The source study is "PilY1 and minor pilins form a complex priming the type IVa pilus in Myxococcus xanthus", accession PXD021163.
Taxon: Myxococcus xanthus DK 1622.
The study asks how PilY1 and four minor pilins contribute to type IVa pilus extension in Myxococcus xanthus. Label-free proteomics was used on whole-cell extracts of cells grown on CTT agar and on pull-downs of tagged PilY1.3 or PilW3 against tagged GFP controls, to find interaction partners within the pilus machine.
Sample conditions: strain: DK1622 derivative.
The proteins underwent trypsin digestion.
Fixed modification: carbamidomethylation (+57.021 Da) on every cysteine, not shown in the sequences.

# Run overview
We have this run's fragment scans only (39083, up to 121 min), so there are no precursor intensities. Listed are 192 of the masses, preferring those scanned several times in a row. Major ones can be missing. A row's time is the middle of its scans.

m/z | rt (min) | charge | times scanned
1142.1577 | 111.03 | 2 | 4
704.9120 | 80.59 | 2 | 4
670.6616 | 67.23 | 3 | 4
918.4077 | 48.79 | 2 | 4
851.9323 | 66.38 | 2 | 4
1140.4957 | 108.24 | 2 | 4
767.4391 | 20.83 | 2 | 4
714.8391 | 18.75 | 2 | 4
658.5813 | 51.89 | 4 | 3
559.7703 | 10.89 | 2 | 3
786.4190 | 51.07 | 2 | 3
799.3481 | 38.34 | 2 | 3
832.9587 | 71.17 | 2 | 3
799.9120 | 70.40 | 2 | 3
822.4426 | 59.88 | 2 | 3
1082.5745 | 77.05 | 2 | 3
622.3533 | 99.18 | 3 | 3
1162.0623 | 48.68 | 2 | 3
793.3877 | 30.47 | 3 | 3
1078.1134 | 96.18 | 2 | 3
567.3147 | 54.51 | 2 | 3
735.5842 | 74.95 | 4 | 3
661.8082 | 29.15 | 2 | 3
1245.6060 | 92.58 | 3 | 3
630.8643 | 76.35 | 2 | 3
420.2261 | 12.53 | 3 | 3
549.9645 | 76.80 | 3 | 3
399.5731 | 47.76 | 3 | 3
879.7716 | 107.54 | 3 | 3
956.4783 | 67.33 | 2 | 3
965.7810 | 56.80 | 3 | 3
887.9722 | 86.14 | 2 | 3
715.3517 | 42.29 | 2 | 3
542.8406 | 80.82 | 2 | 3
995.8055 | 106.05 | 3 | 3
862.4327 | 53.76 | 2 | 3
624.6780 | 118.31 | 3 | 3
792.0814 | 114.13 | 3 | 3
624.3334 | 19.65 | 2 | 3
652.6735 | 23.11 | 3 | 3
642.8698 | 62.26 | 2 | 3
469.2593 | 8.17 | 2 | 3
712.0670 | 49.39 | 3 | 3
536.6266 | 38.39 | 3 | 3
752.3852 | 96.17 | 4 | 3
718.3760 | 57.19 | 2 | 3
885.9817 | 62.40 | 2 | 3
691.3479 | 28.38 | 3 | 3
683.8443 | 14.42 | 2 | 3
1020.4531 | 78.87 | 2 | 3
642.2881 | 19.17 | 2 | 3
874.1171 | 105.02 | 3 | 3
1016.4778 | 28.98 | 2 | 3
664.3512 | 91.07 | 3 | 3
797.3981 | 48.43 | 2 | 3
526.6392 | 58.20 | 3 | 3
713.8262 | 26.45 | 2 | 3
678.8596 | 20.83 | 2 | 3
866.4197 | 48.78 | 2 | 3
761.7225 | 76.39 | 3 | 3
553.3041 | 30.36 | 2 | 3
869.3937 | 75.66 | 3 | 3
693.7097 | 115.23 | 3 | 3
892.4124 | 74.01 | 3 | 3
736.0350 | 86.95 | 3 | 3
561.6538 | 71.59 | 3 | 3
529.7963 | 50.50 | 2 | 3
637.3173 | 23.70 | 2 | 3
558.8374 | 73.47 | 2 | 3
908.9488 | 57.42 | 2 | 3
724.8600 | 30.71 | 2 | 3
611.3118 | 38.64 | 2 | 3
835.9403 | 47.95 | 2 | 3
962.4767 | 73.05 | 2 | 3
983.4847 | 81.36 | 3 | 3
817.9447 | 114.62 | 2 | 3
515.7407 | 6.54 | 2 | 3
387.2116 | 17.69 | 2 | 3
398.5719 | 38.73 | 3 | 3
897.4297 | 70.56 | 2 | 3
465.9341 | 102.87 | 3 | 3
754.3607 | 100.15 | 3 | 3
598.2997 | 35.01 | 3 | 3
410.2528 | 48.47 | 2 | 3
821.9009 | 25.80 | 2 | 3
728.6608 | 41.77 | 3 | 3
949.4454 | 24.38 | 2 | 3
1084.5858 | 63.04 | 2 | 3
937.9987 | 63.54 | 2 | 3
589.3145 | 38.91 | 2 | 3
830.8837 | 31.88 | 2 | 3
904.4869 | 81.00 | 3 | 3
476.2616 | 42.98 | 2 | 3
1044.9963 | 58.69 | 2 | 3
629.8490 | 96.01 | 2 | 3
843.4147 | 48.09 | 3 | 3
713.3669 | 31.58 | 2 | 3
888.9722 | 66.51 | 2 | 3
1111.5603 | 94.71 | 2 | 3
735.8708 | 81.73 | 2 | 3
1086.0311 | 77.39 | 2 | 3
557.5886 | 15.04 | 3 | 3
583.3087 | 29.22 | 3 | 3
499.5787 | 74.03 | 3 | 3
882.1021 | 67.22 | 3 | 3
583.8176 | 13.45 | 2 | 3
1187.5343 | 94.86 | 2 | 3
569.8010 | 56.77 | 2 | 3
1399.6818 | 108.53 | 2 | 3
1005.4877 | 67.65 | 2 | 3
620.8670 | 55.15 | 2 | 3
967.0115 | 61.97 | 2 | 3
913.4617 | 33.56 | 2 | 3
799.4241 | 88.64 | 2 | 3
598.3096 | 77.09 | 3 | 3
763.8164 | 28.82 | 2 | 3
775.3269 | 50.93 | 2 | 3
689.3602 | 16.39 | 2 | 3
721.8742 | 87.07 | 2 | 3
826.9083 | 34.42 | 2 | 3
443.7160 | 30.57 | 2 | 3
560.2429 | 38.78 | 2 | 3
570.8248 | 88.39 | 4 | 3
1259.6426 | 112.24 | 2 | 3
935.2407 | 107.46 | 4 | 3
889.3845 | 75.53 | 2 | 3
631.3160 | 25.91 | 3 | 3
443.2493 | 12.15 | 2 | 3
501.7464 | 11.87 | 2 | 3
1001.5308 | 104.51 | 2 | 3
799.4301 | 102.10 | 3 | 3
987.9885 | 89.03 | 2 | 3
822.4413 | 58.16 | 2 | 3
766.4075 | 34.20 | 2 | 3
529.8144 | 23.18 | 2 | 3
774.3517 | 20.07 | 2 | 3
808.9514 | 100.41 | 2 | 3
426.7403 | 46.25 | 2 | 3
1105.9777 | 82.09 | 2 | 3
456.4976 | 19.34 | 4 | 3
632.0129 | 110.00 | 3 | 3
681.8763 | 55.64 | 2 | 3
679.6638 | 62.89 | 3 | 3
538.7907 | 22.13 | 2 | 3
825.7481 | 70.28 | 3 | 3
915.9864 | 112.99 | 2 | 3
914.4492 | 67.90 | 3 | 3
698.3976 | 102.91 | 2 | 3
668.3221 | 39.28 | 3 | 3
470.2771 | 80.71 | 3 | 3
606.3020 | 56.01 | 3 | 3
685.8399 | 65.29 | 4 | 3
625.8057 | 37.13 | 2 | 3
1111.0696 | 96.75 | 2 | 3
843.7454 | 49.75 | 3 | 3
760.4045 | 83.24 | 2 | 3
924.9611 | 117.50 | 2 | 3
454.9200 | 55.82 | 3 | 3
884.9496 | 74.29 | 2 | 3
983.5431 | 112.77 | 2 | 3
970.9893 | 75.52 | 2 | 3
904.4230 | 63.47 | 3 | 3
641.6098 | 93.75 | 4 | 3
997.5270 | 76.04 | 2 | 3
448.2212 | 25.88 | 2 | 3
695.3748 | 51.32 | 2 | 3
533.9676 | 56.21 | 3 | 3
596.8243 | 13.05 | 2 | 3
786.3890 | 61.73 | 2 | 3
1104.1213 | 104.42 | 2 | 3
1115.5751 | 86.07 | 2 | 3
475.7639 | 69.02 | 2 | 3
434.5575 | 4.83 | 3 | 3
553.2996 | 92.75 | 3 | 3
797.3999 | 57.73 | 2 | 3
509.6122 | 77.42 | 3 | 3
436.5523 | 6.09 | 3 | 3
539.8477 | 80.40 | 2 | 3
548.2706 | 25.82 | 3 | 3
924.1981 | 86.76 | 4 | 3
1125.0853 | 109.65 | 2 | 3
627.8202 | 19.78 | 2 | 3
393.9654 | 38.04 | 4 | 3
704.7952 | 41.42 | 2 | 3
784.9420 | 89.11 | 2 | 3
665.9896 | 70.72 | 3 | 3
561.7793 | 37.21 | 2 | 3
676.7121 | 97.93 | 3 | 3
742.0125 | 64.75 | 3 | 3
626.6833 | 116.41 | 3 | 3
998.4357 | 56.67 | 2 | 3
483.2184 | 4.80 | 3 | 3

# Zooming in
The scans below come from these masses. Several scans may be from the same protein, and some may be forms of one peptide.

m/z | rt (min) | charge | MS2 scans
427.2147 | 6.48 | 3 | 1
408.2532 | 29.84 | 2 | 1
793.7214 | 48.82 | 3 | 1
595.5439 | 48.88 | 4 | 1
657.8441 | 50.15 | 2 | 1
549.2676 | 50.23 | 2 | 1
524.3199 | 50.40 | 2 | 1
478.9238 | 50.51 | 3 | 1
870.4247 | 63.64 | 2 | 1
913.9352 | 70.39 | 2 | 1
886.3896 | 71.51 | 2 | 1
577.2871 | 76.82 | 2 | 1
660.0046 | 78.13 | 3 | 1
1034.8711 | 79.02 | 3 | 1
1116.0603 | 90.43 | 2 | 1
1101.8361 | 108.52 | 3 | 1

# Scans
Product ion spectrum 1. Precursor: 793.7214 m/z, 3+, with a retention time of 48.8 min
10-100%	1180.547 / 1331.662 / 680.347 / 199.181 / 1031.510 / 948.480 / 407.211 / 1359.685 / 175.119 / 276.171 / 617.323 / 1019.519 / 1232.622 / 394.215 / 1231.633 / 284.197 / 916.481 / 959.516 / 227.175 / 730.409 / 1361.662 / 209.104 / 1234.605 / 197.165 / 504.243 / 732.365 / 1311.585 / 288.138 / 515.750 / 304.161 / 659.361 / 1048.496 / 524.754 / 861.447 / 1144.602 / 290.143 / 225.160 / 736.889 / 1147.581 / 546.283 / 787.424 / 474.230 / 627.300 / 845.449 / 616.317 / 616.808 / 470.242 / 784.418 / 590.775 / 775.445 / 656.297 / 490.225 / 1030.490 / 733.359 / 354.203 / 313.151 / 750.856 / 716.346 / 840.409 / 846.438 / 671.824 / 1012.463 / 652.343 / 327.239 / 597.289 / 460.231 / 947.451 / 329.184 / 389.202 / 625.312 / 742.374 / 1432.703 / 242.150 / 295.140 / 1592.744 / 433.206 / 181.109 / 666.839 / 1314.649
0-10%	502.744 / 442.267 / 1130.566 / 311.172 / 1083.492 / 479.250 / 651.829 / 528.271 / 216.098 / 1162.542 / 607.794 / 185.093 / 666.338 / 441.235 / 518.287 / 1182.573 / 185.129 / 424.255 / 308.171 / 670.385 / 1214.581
Assignment: HAVTHLQCTPSQASMLLAEER, probability 0.99
From: Non-ribosomal peptide synthetase (MXAN_2796, Q1D8L0)
Peaks accounted for:
  175.119 y1
  304.161 y2
  433.206 y3
  504.243 y4
  617.323 y5
  730.409 y6
  861.447 y7
  948.480 y8
  1019.519 y9
  1147.581 y10
  1234.605 y11
  1331.662 y12
  666.338 y12 2+
  1432.703 y13
  1592.744 y14
  209.104 b2
  308.171 b3
  546.283 b5
  659.361 b6
  787.424 b7
  394.215 b7 2+
  947.451 b8
  474.230 b8 2+
  1048.496 b9
  524.754 b9 2+
  716.346 b13 2+
  1130.566 y10-NH3
  1314.649 y12-NH3
  528.271 b5-H2O
  1030.490 b9-H2O
  515.750 b9-H2O 2+
  1214.581 b11-H2O
  607.794 b11-H2O 2+
  671.824 b12-H2O 2+
  750.856 b14-H2O 2+
  181.109 a2
  518.287 a5
  295.140 internal-PSQ-H2O
  313.151 internal-PSQ

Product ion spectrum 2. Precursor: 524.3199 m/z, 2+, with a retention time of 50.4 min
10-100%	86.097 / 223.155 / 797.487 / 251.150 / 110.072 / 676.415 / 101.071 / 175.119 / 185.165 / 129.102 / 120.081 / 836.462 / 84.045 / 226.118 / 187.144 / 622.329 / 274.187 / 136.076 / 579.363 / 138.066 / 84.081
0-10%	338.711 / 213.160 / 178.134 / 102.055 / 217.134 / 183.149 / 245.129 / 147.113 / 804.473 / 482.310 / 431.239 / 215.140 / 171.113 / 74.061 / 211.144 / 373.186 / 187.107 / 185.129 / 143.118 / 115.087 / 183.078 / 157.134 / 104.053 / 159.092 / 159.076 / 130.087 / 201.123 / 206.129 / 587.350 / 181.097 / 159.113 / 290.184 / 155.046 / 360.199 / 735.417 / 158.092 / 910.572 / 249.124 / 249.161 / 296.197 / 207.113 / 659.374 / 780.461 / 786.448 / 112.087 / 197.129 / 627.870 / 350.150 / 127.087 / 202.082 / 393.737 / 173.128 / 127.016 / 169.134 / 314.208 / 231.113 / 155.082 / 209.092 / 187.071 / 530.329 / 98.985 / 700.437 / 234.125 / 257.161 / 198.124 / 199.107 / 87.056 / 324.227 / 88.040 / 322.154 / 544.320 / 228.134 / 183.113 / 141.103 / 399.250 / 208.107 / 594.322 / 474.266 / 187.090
Assignment: HLPLLAEVR, probability 0.99
From: Non-ribosomal peptide synthetase (MXAN_2796, Q1D8L0)
Peaks accounted for:
  175.119 y1
  274.187 y2
  474.266 y4
  587.350 y5
  700.437 y6
  797.487 y7
  399.250 y7 2+
  910.572 y8
  251.150 b2
  158.092 y1-NH3
  257.161 y2-NH3
  780.461 y7-NH3
  223.155 a2
  157.134 internal-LA-CO
  183.149 internal-LP-CO
  185.129 internal-LA
  211.144 internal-LP
  324.227 internal-LPL
  84.045 immonium E-H2O
  86.097 immonium L/I
  102.055 immonium E
  110.072 immonium H
  112.087 immonium R-NH3

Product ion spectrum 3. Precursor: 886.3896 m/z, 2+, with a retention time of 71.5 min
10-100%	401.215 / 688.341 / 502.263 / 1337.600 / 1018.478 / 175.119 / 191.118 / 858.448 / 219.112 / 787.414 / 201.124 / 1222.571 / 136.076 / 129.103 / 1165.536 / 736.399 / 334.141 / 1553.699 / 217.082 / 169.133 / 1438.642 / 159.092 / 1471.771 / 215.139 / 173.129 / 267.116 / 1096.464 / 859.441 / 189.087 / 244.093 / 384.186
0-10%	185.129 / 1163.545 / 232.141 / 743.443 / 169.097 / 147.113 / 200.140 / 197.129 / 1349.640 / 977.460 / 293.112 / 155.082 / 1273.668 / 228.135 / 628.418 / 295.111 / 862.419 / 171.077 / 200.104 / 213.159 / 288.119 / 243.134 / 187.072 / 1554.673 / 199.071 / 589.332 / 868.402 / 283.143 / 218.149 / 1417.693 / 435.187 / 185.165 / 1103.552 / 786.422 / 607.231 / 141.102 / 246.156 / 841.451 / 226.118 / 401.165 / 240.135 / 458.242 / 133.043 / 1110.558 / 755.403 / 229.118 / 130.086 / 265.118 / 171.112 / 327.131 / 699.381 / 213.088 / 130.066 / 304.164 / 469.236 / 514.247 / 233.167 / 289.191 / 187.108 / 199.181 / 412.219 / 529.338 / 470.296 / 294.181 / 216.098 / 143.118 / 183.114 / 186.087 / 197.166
Assignment: FADTN(deam)GFCAVWTPER, probability 0.99
From: Non-ribosomal peptide synthetase (MXAN_2796, Q1D8L0)
Peaks accounted for:
  175.119 y1
  304.164 y2
  401.215 y3
  502.263 y4
  688.341 y5
  787.414 y6
  858.448 y7
  1018.478 y8
  1165.536 y9
  1222.571 y10
  1337.600 y11
  1438.642 y12
  219.112 b2
  334.141 b3
  435.187 b4
  607.231 b6
  384.186 y3-NH3
  191.118 a2
  143.118 internal-AV-CO
  171.112 internal-AV
  187.072 internal-AD
  189.087 internal-DT-CO
  199.071 internal-DT-H2O
  217.082 internal-DT
  288.119 internal-ADT
  458.242 internal-AVWT
  133.043 immonium C(cam)
  159.092 immonium W

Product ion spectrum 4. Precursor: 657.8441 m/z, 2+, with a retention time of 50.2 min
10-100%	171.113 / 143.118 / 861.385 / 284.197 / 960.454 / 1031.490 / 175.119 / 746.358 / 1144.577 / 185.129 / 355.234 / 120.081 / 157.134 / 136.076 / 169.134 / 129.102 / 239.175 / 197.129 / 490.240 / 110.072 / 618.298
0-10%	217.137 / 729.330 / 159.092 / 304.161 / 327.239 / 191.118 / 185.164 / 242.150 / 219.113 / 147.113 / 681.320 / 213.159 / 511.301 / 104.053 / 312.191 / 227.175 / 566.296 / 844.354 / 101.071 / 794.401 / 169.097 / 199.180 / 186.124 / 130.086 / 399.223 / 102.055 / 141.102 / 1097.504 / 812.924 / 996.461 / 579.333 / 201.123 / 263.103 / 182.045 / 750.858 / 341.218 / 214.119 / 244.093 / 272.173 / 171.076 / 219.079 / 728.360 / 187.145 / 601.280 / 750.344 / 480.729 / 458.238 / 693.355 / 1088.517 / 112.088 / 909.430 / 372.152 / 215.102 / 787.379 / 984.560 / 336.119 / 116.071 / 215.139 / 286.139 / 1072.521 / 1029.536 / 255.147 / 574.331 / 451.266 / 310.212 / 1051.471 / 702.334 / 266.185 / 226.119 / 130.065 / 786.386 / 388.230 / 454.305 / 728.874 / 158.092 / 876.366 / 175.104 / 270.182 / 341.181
Assignment: AVLAVDQQWER, probability 0.99
From: Non-ribosomal peptide synthetase (MXAN_2796, Q1D8L0)
Peaks accounted for:
  175.119 y1
  304.161 y2
  490.240 y3
  618.298 y4
  746.358 y5
  861.385 y6
  960.454 y7
  480.729 y7 2+
  1031.490 y8
  1144.577 y9
  171.113 b2
  284.197 b3
  355.234 b4
  454.305 b5
  158.092 y1-NH3
  729.330 y5-NH3
  844.354 y6-NH3
  266.185 b3-H2O
  143.118 a2
  327.239 a4
  157.134 internal-LA-CO
  185.129 internal-LA
  185.164 internal-VL-CO
  213.159 internal-VL
  215.102 internal-VD
  244.093 internal-DQ
  286.139 internal-AVD
  372.152 internal-DQQ
  399.223 internal-LAVD
  101.071 immonium Q
  102.055 immonium E
  112.088 immonium R-NH3
  159.092 immonium W

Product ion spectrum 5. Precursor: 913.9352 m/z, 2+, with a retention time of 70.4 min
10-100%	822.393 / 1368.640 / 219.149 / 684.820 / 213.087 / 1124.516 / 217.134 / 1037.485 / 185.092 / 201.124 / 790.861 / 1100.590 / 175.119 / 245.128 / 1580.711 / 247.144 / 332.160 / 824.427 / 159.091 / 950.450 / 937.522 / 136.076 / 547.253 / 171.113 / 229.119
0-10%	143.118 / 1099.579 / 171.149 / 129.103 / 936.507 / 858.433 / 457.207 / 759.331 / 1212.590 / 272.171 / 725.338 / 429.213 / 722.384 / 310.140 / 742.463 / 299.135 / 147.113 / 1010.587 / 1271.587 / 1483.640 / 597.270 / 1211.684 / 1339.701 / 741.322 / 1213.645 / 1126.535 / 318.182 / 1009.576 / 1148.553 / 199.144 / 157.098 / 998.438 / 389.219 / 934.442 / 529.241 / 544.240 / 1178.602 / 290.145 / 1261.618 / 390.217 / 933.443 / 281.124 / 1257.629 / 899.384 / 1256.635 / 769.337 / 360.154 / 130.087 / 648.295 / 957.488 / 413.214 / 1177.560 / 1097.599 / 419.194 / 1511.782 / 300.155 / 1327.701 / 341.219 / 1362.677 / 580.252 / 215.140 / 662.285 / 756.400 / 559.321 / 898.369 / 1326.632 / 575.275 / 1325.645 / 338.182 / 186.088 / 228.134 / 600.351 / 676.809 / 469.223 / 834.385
Assignment: FVPDPFSSQPGAQMYR, probability 0.99
From: Non-ribosomal peptide synthetase (MXAN_2796, Q1D8L0)
Peaks accounted for:
  175.119 y1
  338.182 y2
  469.223 y3
  725.338 y6
  822.393 y7
  950.450 y8
  1037.485 y9
  1124.516 y10
  1271.587 y11
  1368.640 y12
  684.820 y12 2+
  1580.711 y14
  790.861 y14 2+
  247.144 b2
  580.252 y4-NH3
  219.149 a2
  185.092 internal-PD-CO
  213.087 internal-PD
  217.134 internal-PF-CO
  245.128 internal-PF
  310.140 internal-PDP
  332.160 internal-PFS
  360.154 internal-DPF
  419.194 internal-PFSS
  457.207 internal-PDPF
  544.240 internal-PDPFS
  547.253 internal-PFSSQ
  136.076 immonium Y

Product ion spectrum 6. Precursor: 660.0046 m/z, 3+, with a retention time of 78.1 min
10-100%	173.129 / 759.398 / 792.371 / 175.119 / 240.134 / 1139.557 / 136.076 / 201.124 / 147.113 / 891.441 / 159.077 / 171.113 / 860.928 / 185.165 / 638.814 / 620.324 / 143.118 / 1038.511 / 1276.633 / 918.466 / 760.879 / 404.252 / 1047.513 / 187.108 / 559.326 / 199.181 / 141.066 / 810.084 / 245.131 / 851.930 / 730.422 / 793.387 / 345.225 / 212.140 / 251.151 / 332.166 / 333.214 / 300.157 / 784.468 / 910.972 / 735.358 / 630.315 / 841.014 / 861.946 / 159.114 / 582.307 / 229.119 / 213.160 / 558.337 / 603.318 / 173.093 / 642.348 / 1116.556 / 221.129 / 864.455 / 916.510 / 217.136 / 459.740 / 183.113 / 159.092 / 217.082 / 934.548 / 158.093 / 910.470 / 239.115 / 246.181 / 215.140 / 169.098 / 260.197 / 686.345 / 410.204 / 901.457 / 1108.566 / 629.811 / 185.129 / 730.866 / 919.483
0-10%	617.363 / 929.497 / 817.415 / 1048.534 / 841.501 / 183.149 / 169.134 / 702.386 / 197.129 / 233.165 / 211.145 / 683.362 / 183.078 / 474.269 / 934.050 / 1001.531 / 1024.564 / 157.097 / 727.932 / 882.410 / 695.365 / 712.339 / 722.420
Assignment: GTVSLMLHTFVGDSEASVK, probability 0.99
From: Non-ribosomal peptide synthetase (MXAN_2796, Q1D8L0)
Peaks accounted for:
  147.113 y1
  246.181 y2
  333.214 y3
  404.252 y4
  620.324 y6
  735.358 y7
  792.371 y8
  891.441 y9
  1038.511 y10
  1139.557 y11
  1276.633 y12
  638.814 y12 2+
  695.365 y13 2+
  760.879 y14 2+
  817.415 y15 2+
  860.928 y16 2+
  910.470 y17 2+
  159.077 b2
  702.386 b7
  629.811 y12-H2O 2+
  686.345 y13-H2O 2+
  851.930 y16-H2O 2+
  901.457 y17-H2O 2+
  141.066 b2-H2O
  240.134 b3-H2O
  332.166 internal-SLM
  910.972 y17 2+ iso1

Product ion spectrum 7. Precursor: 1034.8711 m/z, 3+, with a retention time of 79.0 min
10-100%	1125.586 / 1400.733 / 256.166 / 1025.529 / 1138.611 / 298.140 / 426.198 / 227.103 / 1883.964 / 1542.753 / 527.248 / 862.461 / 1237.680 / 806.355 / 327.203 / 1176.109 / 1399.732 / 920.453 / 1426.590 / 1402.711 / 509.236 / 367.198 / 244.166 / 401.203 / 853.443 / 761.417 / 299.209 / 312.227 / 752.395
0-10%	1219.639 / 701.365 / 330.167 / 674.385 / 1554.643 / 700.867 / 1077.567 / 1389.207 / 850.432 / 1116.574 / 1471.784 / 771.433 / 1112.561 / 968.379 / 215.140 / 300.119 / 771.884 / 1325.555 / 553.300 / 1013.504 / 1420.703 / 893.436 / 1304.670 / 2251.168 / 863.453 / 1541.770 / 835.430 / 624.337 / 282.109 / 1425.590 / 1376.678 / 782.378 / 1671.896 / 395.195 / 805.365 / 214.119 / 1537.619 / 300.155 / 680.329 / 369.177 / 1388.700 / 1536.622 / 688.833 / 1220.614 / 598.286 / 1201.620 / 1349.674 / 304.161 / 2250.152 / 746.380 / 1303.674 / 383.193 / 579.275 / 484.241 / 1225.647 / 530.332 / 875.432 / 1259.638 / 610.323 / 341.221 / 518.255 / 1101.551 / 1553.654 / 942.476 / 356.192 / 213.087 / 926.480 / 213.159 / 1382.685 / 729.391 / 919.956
Assignment: IAAAPEAQTPPATPDSLAYVIYTSGSTGKPK, probability 0.99
From: Non-ribosomal peptide synthetase (MXAN_2796, Q1D8L0)
Peaks accounted for:
  244.166 y2
  530.332 y5
  674.385 y7
  761.417 y8
  862.461 y9
  1025.529 y10
  1138.611 y11
  1237.680 y12
  1400.733 y13
  700.867 y13 2+
  1471.784 y14
  1671.896 y16
  1883.964 y18
  2250.152 y22
  1125.586 y22 2+
  1176.109 y23 2+
  1388.700 y27 2+
  256.166 b3
  327.203 b4
  553.300 b6
  624.337 b7
  752.395 b8
  853.443 b9
  1219.639 b13
  1116.574 y22-H2O 2+
  835.430 b9-H2O
  1101.551 b12-NH3
  1201.620 b13-H2O
  299.209 a4
  213.087 internal-PD
  213.159 internal-VI
  214.119 internal-AAA
  227.103 internal-PE
  282.109 internal-PDS-H2O
  298.140 internal-APE
  300.119 internal-PDS
  367.198 internal-TPPA
  369.177 internal-AAPE
  426.198 internal-PEAQ
  484.241 internal-PDSLA
  527.248 internal-PEAQT
  579.275 internal-PPATPD
  701.365 y13 2+ iso1
  1389.207 y27 2+ iso1
  2251.168 y22 iso1

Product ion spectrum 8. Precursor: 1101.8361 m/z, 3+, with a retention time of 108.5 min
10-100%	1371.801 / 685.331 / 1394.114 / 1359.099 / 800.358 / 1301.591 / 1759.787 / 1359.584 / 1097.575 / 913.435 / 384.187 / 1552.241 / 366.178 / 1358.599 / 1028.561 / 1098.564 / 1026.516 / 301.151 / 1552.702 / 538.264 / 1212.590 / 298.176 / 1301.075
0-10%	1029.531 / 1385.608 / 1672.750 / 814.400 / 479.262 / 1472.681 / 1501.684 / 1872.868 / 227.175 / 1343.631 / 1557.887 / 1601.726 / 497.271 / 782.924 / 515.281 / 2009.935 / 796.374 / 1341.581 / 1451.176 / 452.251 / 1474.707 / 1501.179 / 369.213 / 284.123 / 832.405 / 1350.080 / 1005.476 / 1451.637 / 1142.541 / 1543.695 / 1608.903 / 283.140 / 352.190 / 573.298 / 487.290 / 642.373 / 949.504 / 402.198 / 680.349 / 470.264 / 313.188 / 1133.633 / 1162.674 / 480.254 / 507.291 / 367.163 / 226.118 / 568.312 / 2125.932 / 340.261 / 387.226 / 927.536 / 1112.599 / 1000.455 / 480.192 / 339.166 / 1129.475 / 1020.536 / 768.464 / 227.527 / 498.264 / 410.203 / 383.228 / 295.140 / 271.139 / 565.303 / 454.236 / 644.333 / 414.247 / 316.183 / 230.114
Assignment: AQTTLAN(deam)GNFGTDHLSAEEMDALLDFSFER isolated at M+2, probability 0.85 or AQTTLANGN(deam)FGTDHLSAEEMDALLDFSFER isolated at M+2, probability 0.05
From: Non-ribosomal peptide synthetase (MXAN_2796, Q1D8L0)
Peaks accounted for, assuming the first:
  226.118 y3 2+
  538.264 y4
  685.331 y5
  800.358 y6
  913.435 y7
  1026.516 y8
  1097.575 y9
  1212.590 y10
  1343.631 y11
  1472.681 y12
  1601.726 y13
  1672.750 y14
  1759.787 y15
  1872.868 y16
  2009.935 y17
  1005.476 y17 2+
  1301.075 y23 2+
  1358.599 y24 2+
  1394.114 y25 2+
  1501.179 y27 2+
  301.151 b3
  402.198 b4
  515.281 b5
  1350.080 y24-NH3 2+
  1385.608 y25-NH3 2+
  283.140 b3-H2O
  284.123 b3-NH3
  384.187 b4-H2O
  497.271 b5-H2O
  568.312 b6-H2O
  1129.475 b22-H2O 2+
  487.290 a5
  227.175 internal-LL
  230.114 internal-QT
  366.178 internal-DHL
  387.226 internal-TTLA
  1359.099 y24 2+ iso1
  1501.684 y27 2+ iso1

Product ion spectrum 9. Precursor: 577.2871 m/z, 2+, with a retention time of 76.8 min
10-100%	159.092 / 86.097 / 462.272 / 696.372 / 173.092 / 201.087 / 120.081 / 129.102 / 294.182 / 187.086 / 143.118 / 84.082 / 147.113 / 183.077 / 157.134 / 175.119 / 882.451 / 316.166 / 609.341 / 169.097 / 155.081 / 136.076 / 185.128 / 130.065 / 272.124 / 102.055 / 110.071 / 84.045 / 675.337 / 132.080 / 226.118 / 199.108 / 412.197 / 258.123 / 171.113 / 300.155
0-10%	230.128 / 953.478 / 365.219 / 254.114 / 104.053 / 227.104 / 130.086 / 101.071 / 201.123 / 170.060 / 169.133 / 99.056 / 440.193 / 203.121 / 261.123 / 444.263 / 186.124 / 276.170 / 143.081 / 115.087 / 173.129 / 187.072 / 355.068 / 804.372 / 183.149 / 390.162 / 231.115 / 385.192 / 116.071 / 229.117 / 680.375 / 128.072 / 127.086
Assignment: EAAWSFPAFK, probability 0.99
From: Non-ribosomal peptide synthetase (MXAN_2796, Q1D8L0)
Peaks accounted for:
  147.113 y1
  294.182 y2
  365.219 y3
  462.272 y4
  609.341 y5
  696.372 y6
  882.451 y7
  201.087 b2
  272.124 b3
  129.102 y1-H2O
  130.086 y1-NH3
  276.170 y2-H2O
  444.263 y4-H2O
  183.077 b2-H2O
  254.114 b3-H2O
  440.193 b4-H2O
  102.055 a1
  173.092 a2
  115.087 internal-AA-CO
  143.081 internal-AA
  169.097 internal-PA
  230.128 internal-AW-CO
  258.123 internal-AW
  316.166 internal-FPA
  84.045 immonium E-H2O
  84.082 immonium K-NH3
  120.081 immonium F
  159.092 immonium W

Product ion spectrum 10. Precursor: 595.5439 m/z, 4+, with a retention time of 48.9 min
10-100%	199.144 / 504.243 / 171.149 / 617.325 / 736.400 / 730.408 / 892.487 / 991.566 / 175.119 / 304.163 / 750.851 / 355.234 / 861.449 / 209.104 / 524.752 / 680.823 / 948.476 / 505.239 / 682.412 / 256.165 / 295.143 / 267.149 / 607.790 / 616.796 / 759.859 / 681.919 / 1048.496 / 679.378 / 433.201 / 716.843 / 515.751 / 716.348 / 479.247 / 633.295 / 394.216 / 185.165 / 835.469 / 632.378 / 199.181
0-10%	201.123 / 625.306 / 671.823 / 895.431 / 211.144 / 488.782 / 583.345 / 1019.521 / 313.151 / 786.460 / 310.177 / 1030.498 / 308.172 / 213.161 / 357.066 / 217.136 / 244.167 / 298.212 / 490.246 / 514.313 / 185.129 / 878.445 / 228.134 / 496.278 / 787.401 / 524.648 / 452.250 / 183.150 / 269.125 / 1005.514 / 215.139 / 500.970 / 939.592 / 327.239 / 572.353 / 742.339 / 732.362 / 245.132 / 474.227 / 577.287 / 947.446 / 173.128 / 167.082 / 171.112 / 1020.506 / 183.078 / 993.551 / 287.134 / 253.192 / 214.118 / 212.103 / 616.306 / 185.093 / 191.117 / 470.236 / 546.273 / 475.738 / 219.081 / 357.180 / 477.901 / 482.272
The same neutral mass as scan 1, at another charge and at about the same time. The peaks in common include scan 1's y2, y3, y4, y5, y6, y7, y8 and y9.
Assignment: HAVTHLQCTPSQASMLLAEER, probability 0.99
From: Non-ribosomal peptide synthetase (MXAN_2796, Q1D8L0)
Peaks accounted for:
  175.119 y1
  304.163 y2
  433.201 y3
  504.243 y4
  617.325 y5
  730.408 y6
  861.449 y7
  948.476 y8
  1019.521 y9
  209.104 b2
  308.172 b3
  546.273 b5
  394.216 b7 2+
  947.446 b8
  474.227 b8 2+
  1048.496 b9
  524.752 b9 2+
  616.796 b11 2+
  680.823 b12 2+
  716.348 b13 2+
  477.901 b13 3+
  759.859 b14 2+
  287.134 y2-NH3
  1030.498 b9-H2O
  515.751 b9-H2O 2+
  607.790 b11-H2O 2+
  671.823 b12-H2O 2+
  750.851 b14-H2O 2+
  1020.506 a9
  167.082 internal-PS-H2O
  171.112 internal-AV
  173.128 internal-VT-CO
  185.093 internal-PS
  185.129 internal-LA
  201.123 internal-VT
  217.136 internal-ML-CO
  219.081 internal-SM
  245.132 internal-ML
  295.143 internal-PSQ-H2O
  298.212 internal-LLA
  313.151 internal-PSQ
  716.843 b13 2+ iso1

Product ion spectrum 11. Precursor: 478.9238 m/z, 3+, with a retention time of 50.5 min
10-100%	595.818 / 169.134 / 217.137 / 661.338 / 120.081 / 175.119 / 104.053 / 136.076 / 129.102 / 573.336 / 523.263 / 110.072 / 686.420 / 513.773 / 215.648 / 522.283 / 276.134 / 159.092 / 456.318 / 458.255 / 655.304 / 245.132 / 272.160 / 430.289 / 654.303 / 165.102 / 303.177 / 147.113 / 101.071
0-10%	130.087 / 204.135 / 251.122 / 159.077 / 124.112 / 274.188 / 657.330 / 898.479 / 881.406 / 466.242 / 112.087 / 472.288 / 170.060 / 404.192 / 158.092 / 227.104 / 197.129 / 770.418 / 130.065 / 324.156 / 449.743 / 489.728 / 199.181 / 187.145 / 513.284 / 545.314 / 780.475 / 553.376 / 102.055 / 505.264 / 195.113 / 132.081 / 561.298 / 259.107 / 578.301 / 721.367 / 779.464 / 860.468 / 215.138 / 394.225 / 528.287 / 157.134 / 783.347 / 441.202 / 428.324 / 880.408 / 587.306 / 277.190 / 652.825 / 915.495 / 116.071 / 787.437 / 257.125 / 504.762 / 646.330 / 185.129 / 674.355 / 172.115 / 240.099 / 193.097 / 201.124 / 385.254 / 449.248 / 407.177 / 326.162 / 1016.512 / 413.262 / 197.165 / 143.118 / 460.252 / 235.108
Assignment: IMFQQIEDVRR, probability 0.99
From: Non-ribosomal peptide synthetase (MXAN_2796, Q1D8L0)
Peaks accounted for:
  175.119 y1
  430.289 y3
  215.648 y3 2+
  545.314 y4
  674.355 y5
  787.437 y6
  394.225 y6 2+
  915.495 y7
  458.255 y7 2+
  522.283 y8 2+
  595.818 y9 2+
  661.338 y10 2+
  245.132 b2
  158.092 y1-NH3
  413.262 y3-NH3
  528.287 y4-NH3
  657.330 y5-NH3
  770.418 y6-NH3
  898.479 y7-NH3
  449.248 y7-H2O 2+
  449.743 y7-NH3 2+
  513.284 y8-H2O 2+
  513.773 y8-NH3 2+
  587.306 y9-NH3 2+
  652.825 y10-NH3 2+
  217.137 a2
  257.125 internal-QQ
  276.134 internal-FQ
  404.192 internal-FQQ
  407.177 internal-MFQ
  101.071 immonium Q
  102.055 immonium E
  104.053 immonium M
  112.087 immonium R-NH3
  120.081 immonium F

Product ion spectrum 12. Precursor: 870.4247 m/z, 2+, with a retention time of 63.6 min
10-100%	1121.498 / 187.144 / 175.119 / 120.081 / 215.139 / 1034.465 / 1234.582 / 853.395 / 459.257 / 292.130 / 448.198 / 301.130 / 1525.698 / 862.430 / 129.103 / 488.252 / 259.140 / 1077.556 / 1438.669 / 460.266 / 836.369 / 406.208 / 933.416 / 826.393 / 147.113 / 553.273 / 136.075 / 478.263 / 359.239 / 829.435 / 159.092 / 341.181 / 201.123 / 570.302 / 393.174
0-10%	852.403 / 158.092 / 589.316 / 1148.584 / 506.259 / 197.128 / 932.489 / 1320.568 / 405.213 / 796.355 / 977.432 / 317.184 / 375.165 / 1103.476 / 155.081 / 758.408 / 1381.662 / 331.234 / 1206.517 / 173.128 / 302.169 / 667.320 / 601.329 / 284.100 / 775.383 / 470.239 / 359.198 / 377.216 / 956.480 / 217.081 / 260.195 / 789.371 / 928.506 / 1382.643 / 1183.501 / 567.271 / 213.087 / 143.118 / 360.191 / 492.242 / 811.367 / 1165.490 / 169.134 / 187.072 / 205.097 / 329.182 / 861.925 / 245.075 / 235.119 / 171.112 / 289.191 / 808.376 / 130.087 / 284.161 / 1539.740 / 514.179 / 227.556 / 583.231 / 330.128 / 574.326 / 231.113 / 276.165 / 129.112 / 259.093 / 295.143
Assignment: TLSGFLSGDSGEEEALK, probability 0.99
From: Non-ribosomal peptide synthetase (MXAN_2796, Q1D8L0)
Peaks accounted for:
  147.113 y1
  260.195 y2
  331.234 y3
  589.316 y5
  775.383 y7
  977.432 y9
  1034.465 y10
  1121.498 y11
  1234.582 y12
  1381.662 y13
  1438.669 y14
  1525.698 y15
  215.139 b2
  302.169 b3
  359.198 b4
  506.259 b5
  129.103 y1-H2O
  130.087 y1-NH3
  1103.476 y11-H2O
  197.128 b2-H2O
  284.161 b3-H2O
  341.181 b4-H2O
  488.252 b5-H2O
  601.329 b6-H2O
  187.144 a2
  478.263 a5
  173.128 internal-LS-CO
  187.072 internal-GE
  201.123 internal-LS
  205.097 internal-GF
  259.093 internal-EE
  292.130 internal-SGF
  330.128 internal-EEA
  405.213 internal-LSGF
  120.081 immonium F

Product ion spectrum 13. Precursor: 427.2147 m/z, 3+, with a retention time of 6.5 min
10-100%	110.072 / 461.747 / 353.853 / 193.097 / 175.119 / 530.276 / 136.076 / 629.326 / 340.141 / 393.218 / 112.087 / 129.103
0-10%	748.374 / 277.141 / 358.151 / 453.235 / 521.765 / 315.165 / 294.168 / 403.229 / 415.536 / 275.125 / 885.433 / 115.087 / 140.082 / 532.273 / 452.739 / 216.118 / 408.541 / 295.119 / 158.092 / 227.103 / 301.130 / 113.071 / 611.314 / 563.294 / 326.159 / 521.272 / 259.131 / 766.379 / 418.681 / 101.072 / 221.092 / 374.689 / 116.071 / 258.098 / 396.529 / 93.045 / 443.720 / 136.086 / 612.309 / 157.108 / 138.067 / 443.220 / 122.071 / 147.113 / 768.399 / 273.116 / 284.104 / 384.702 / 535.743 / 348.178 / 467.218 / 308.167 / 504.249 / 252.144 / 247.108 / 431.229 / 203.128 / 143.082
Assignment: GYHHRPELDR, probability 0.99
From: Non-ribosomal peptide synthetase (MXAN_2796, Q1D8L0)
Peaks accounted for:
  175.119 y1
  403.229 y3
  532.273 y4
  629.326 y5
  315.165 y5 2+
  393.218 y6 2+
  461.747 y7 2+
  308.167 y7 3+
  530.276 y8 2+
  353.853 y8 3+
  221.092 b2
  358.151 b3
  326.159 b5 2+
  374.689 b6 2+
  157.108 y1-H2O
  158.092 y1-NH3
  273.116 y2-NH3
  611.314 y5-H2O
  768.399 y6-NH3
  384.702 y6-NH3 2+
  452.739 y7-H2O 2+
  453.235 y7-NH3 2+
  521.272 y8-H2O 2+
  521.765 y8-NH3 2+
  340.141 b3-H2O
  193.097 a2
  227.103 internal-PE
  275.125 internal-HH
  294.168 internal-HR
  301.130 internal-YH
  431.229 internal-HHR
  110.072 immonium H
  112.087 immonium R-NH3
  136.076 immonium Y

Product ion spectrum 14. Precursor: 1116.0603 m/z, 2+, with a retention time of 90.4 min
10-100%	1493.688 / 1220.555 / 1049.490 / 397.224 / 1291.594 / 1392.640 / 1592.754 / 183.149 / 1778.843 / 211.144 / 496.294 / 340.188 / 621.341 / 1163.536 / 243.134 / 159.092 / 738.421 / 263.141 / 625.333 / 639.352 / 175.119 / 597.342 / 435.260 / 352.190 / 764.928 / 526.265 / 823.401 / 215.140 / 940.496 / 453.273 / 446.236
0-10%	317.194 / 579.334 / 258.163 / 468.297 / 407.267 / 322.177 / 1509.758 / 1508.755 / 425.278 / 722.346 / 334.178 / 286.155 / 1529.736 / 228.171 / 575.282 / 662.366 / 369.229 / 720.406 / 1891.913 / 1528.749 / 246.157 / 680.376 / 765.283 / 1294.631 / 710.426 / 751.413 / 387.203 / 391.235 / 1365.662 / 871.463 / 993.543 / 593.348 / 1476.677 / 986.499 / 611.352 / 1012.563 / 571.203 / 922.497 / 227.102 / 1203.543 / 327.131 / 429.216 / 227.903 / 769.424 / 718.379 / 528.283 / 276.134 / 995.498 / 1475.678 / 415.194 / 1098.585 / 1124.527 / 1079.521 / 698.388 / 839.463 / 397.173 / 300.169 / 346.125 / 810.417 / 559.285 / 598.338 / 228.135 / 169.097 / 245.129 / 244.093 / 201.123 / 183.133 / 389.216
Assignment: ELPIWVTTAGNPETFEEAAR, probability 0.90
From: Non-ribosomal peptide synthetase (MXAN_2796, Q1D8L0)
Peaks accounted for:
  175.119 y1
  246.157 y2
  317.194 y3
  446.236 y4
  575.282 y5
  722.346 y6
  823.401 y7
  1049.490 y9
  1163.536 y10
  1220.555 y11
  1291.594 y12
  1392.640 y13
  1493.688 y14
  1592.754 y15
  1778.843 y16
  1891.913 y17
  243.134 b2
  340.188 b3
  453.273 b4
  639.352 b5
  738.421 b6
  839.463 b7
  1509.758 b14
  300.169 y3-NH3
  1475.678 y14-H2O
  1476.677 y14-NH3
  322.177 b3-H2O
  435.260 b4-H2O
  621.341 b5-H2O
  720.406 b6-H2O
  922.497 b8-H2O
  993.543 b9-H2O
  215.140 a2
  425.278 a4
  611.352 a5
  710.426 a6
  183.149 internal-LP-CO
  201.123 internal-VT
  211.144 internal-LP
  227.102 internal-PE
  258.163 internal-WV-CO
  286.155 internal-WV
  387.203 internal-WVT
  397.224 internal-PIW
  496.294 internal-PIWV
  597.342 internal-PIWVT
  698.388 internal-PIWVTT
  159.092 immonium W

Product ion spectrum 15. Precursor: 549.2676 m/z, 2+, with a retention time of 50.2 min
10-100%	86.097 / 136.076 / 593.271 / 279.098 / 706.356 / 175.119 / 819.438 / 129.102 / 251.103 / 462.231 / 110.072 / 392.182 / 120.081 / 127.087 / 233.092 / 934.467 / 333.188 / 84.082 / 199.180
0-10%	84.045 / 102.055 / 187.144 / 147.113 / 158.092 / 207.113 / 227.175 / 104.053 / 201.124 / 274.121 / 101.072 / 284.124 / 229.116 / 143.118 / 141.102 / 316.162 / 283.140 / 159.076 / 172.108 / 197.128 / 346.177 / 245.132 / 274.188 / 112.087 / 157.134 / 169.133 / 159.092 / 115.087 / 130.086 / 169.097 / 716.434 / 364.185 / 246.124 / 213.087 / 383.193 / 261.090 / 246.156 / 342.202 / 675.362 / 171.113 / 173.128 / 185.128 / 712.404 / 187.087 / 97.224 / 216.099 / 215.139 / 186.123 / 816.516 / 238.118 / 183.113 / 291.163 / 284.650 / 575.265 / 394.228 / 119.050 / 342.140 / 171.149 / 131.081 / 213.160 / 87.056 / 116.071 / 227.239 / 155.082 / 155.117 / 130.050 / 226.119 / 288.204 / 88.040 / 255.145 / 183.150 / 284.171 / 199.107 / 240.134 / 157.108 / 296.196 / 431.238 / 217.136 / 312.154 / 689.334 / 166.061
Assignment: YDLLMESAR, probability 0.99
From: Non-ribosomal peptide synthetase (MXAN_2796, Q1D8L0)
Peaks accounted for:
  175.119 y1
  246.156 y2
  333.188 y3
  462.231 y4
  593.271 y5
  706.356 y6
  819.438 y7
  934.467 y8
  279.098 b2
  392.182 b3
  157.108 y1-H2O
  158.092 y1-NH3
  316.162 y3-NH3
  575.265 y5-H2O
  689.334 y6-NH3
  261.090 b2-H2O
  251.103 a2
  364.185 a3
  131.081 internal-SA-CO
  159.076 internal-SA
  199.180 internal-LL-CO
  217.136 internal-LM-CO
  227.175 internal-LL
  245.132 internal-LM
  342.202 internal-DLL
  84.045 immonium E-H2O
  86.097 immonium L/I
  88.040 immonium D
  102.055 immonium E
  104.053 immonium M
  112.087 immonium R-NH3
  136.076 immonium Y

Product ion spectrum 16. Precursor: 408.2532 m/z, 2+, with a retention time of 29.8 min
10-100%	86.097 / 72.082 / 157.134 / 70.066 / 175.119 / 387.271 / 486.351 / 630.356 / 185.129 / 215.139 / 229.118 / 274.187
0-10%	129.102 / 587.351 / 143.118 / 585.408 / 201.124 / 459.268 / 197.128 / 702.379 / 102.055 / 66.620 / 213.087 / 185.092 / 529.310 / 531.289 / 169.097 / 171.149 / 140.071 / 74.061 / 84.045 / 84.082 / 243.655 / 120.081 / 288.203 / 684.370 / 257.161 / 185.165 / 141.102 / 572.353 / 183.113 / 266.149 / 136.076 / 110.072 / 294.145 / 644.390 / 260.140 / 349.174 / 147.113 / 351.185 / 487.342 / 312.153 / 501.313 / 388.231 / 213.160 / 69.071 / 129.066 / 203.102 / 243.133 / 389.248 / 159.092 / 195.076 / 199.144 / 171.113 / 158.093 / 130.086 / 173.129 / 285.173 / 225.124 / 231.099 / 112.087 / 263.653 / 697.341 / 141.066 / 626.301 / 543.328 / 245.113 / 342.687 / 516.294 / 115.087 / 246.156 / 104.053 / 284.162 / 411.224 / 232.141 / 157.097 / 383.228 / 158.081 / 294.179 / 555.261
Assignment: ETVVIVR, probability 0.95
From: Non-ribosomal peptide synthetase (MXAN_2796, Q1D8L0)
Peaks accounted for:
  175.119 y1
  274.187 y2
  387.271 y3
  585.408 y5
  231.099 b2
  158.093 y1-NH3
  257.161 y2-NH3
  213.087 b2-H2O
  312.153 b3-H2O
  411.224 b4-H2O
  102.055 a1
  203.102 a2
  72.082 immonium V
  74.061 immonium T
  84.045 immonium E-H2O
  86.097 immonium L/I
  112.087 immonium R-NH3

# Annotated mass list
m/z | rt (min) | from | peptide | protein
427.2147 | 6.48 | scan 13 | GYHHRPELDR | Non-ribosomal peptide synthetase (Q1D8L0)
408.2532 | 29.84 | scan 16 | ETVVIVR | Non-ribosomal peptide synthetase (Q1D8L0)
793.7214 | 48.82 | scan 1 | HAVTHLQCTPSQASMLLAEER | Non-ribosomal peptide synthetase (Q1D8L0)
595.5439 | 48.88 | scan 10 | HAVTHLQCTPSQASMLLAEER | Non-ribosomal peptide synthetase (Q1D8L0)
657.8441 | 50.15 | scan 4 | AVLAVDQQWER | Non-ribosomal peptide synthetase (Q1D8L0)
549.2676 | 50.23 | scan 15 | YDLLMESAR | Non-ribosomal peptide synthetase (Q1D8L0)
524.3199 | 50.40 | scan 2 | HLPLLAEVR | Non-ribosomal peptide synthetase (Q1D8L0)
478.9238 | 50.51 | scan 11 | IMFQQIEDVRR | Non-ribosomal peptide synthetase (Q1D8L0)
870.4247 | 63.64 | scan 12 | TLSGFLSGDSGEEEALK | Non-ribosomal peptide synthetase (Q1D8L0)
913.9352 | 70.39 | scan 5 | FVPDPFSSQPGAQMYR | Non-ribosomal peptide synthetase (Q1D8L0)
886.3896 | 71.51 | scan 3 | FADTN(deam)GFCAVWTPER | Non-ribosomal peptide synthetase (Q1D8L0)
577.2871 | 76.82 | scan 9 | EAAWSFPAFK | Non-ribosomal peptide synthetase (Q1D8L0)
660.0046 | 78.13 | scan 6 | GTVSLMLHTFVGDSEASVK | Non-ribosomal peptide synthetase (Q1D8L0)
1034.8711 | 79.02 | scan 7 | IAAAPEAQTPPATPDSLAYVIYTSGSTGKPK | Non-ribosomal peptide synthetase (Q1D8L0)
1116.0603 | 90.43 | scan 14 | ELPIWVTTAGNPETFEEAAR | Non-ribosomal peptide synthetase (Q1D8L0)
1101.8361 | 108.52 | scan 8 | AQTTLAN(deam)GNFGTDHLSAEEMDALLDFSFER isolated at M+2 | Non-ribosomal peptide synthetase (Q1D8L0)

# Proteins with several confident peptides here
- Scans 1, 2, 3, 4, 5, 6, 7, 8, 9, 10, 11, 12, 13, 14, 15 and 16: 15 peptides of Non-ribosomal peptide synthetase (MXAN_2796, Q1D8L0). These scans cover residues 686-727, 818-841, 925-935, 964-983, 1020-1038, 1058-1097, 1142-1150, 1177-1197, 1295-1304, 1307-1322, 1369-1375 and 1517-1533 of its 1555 residues.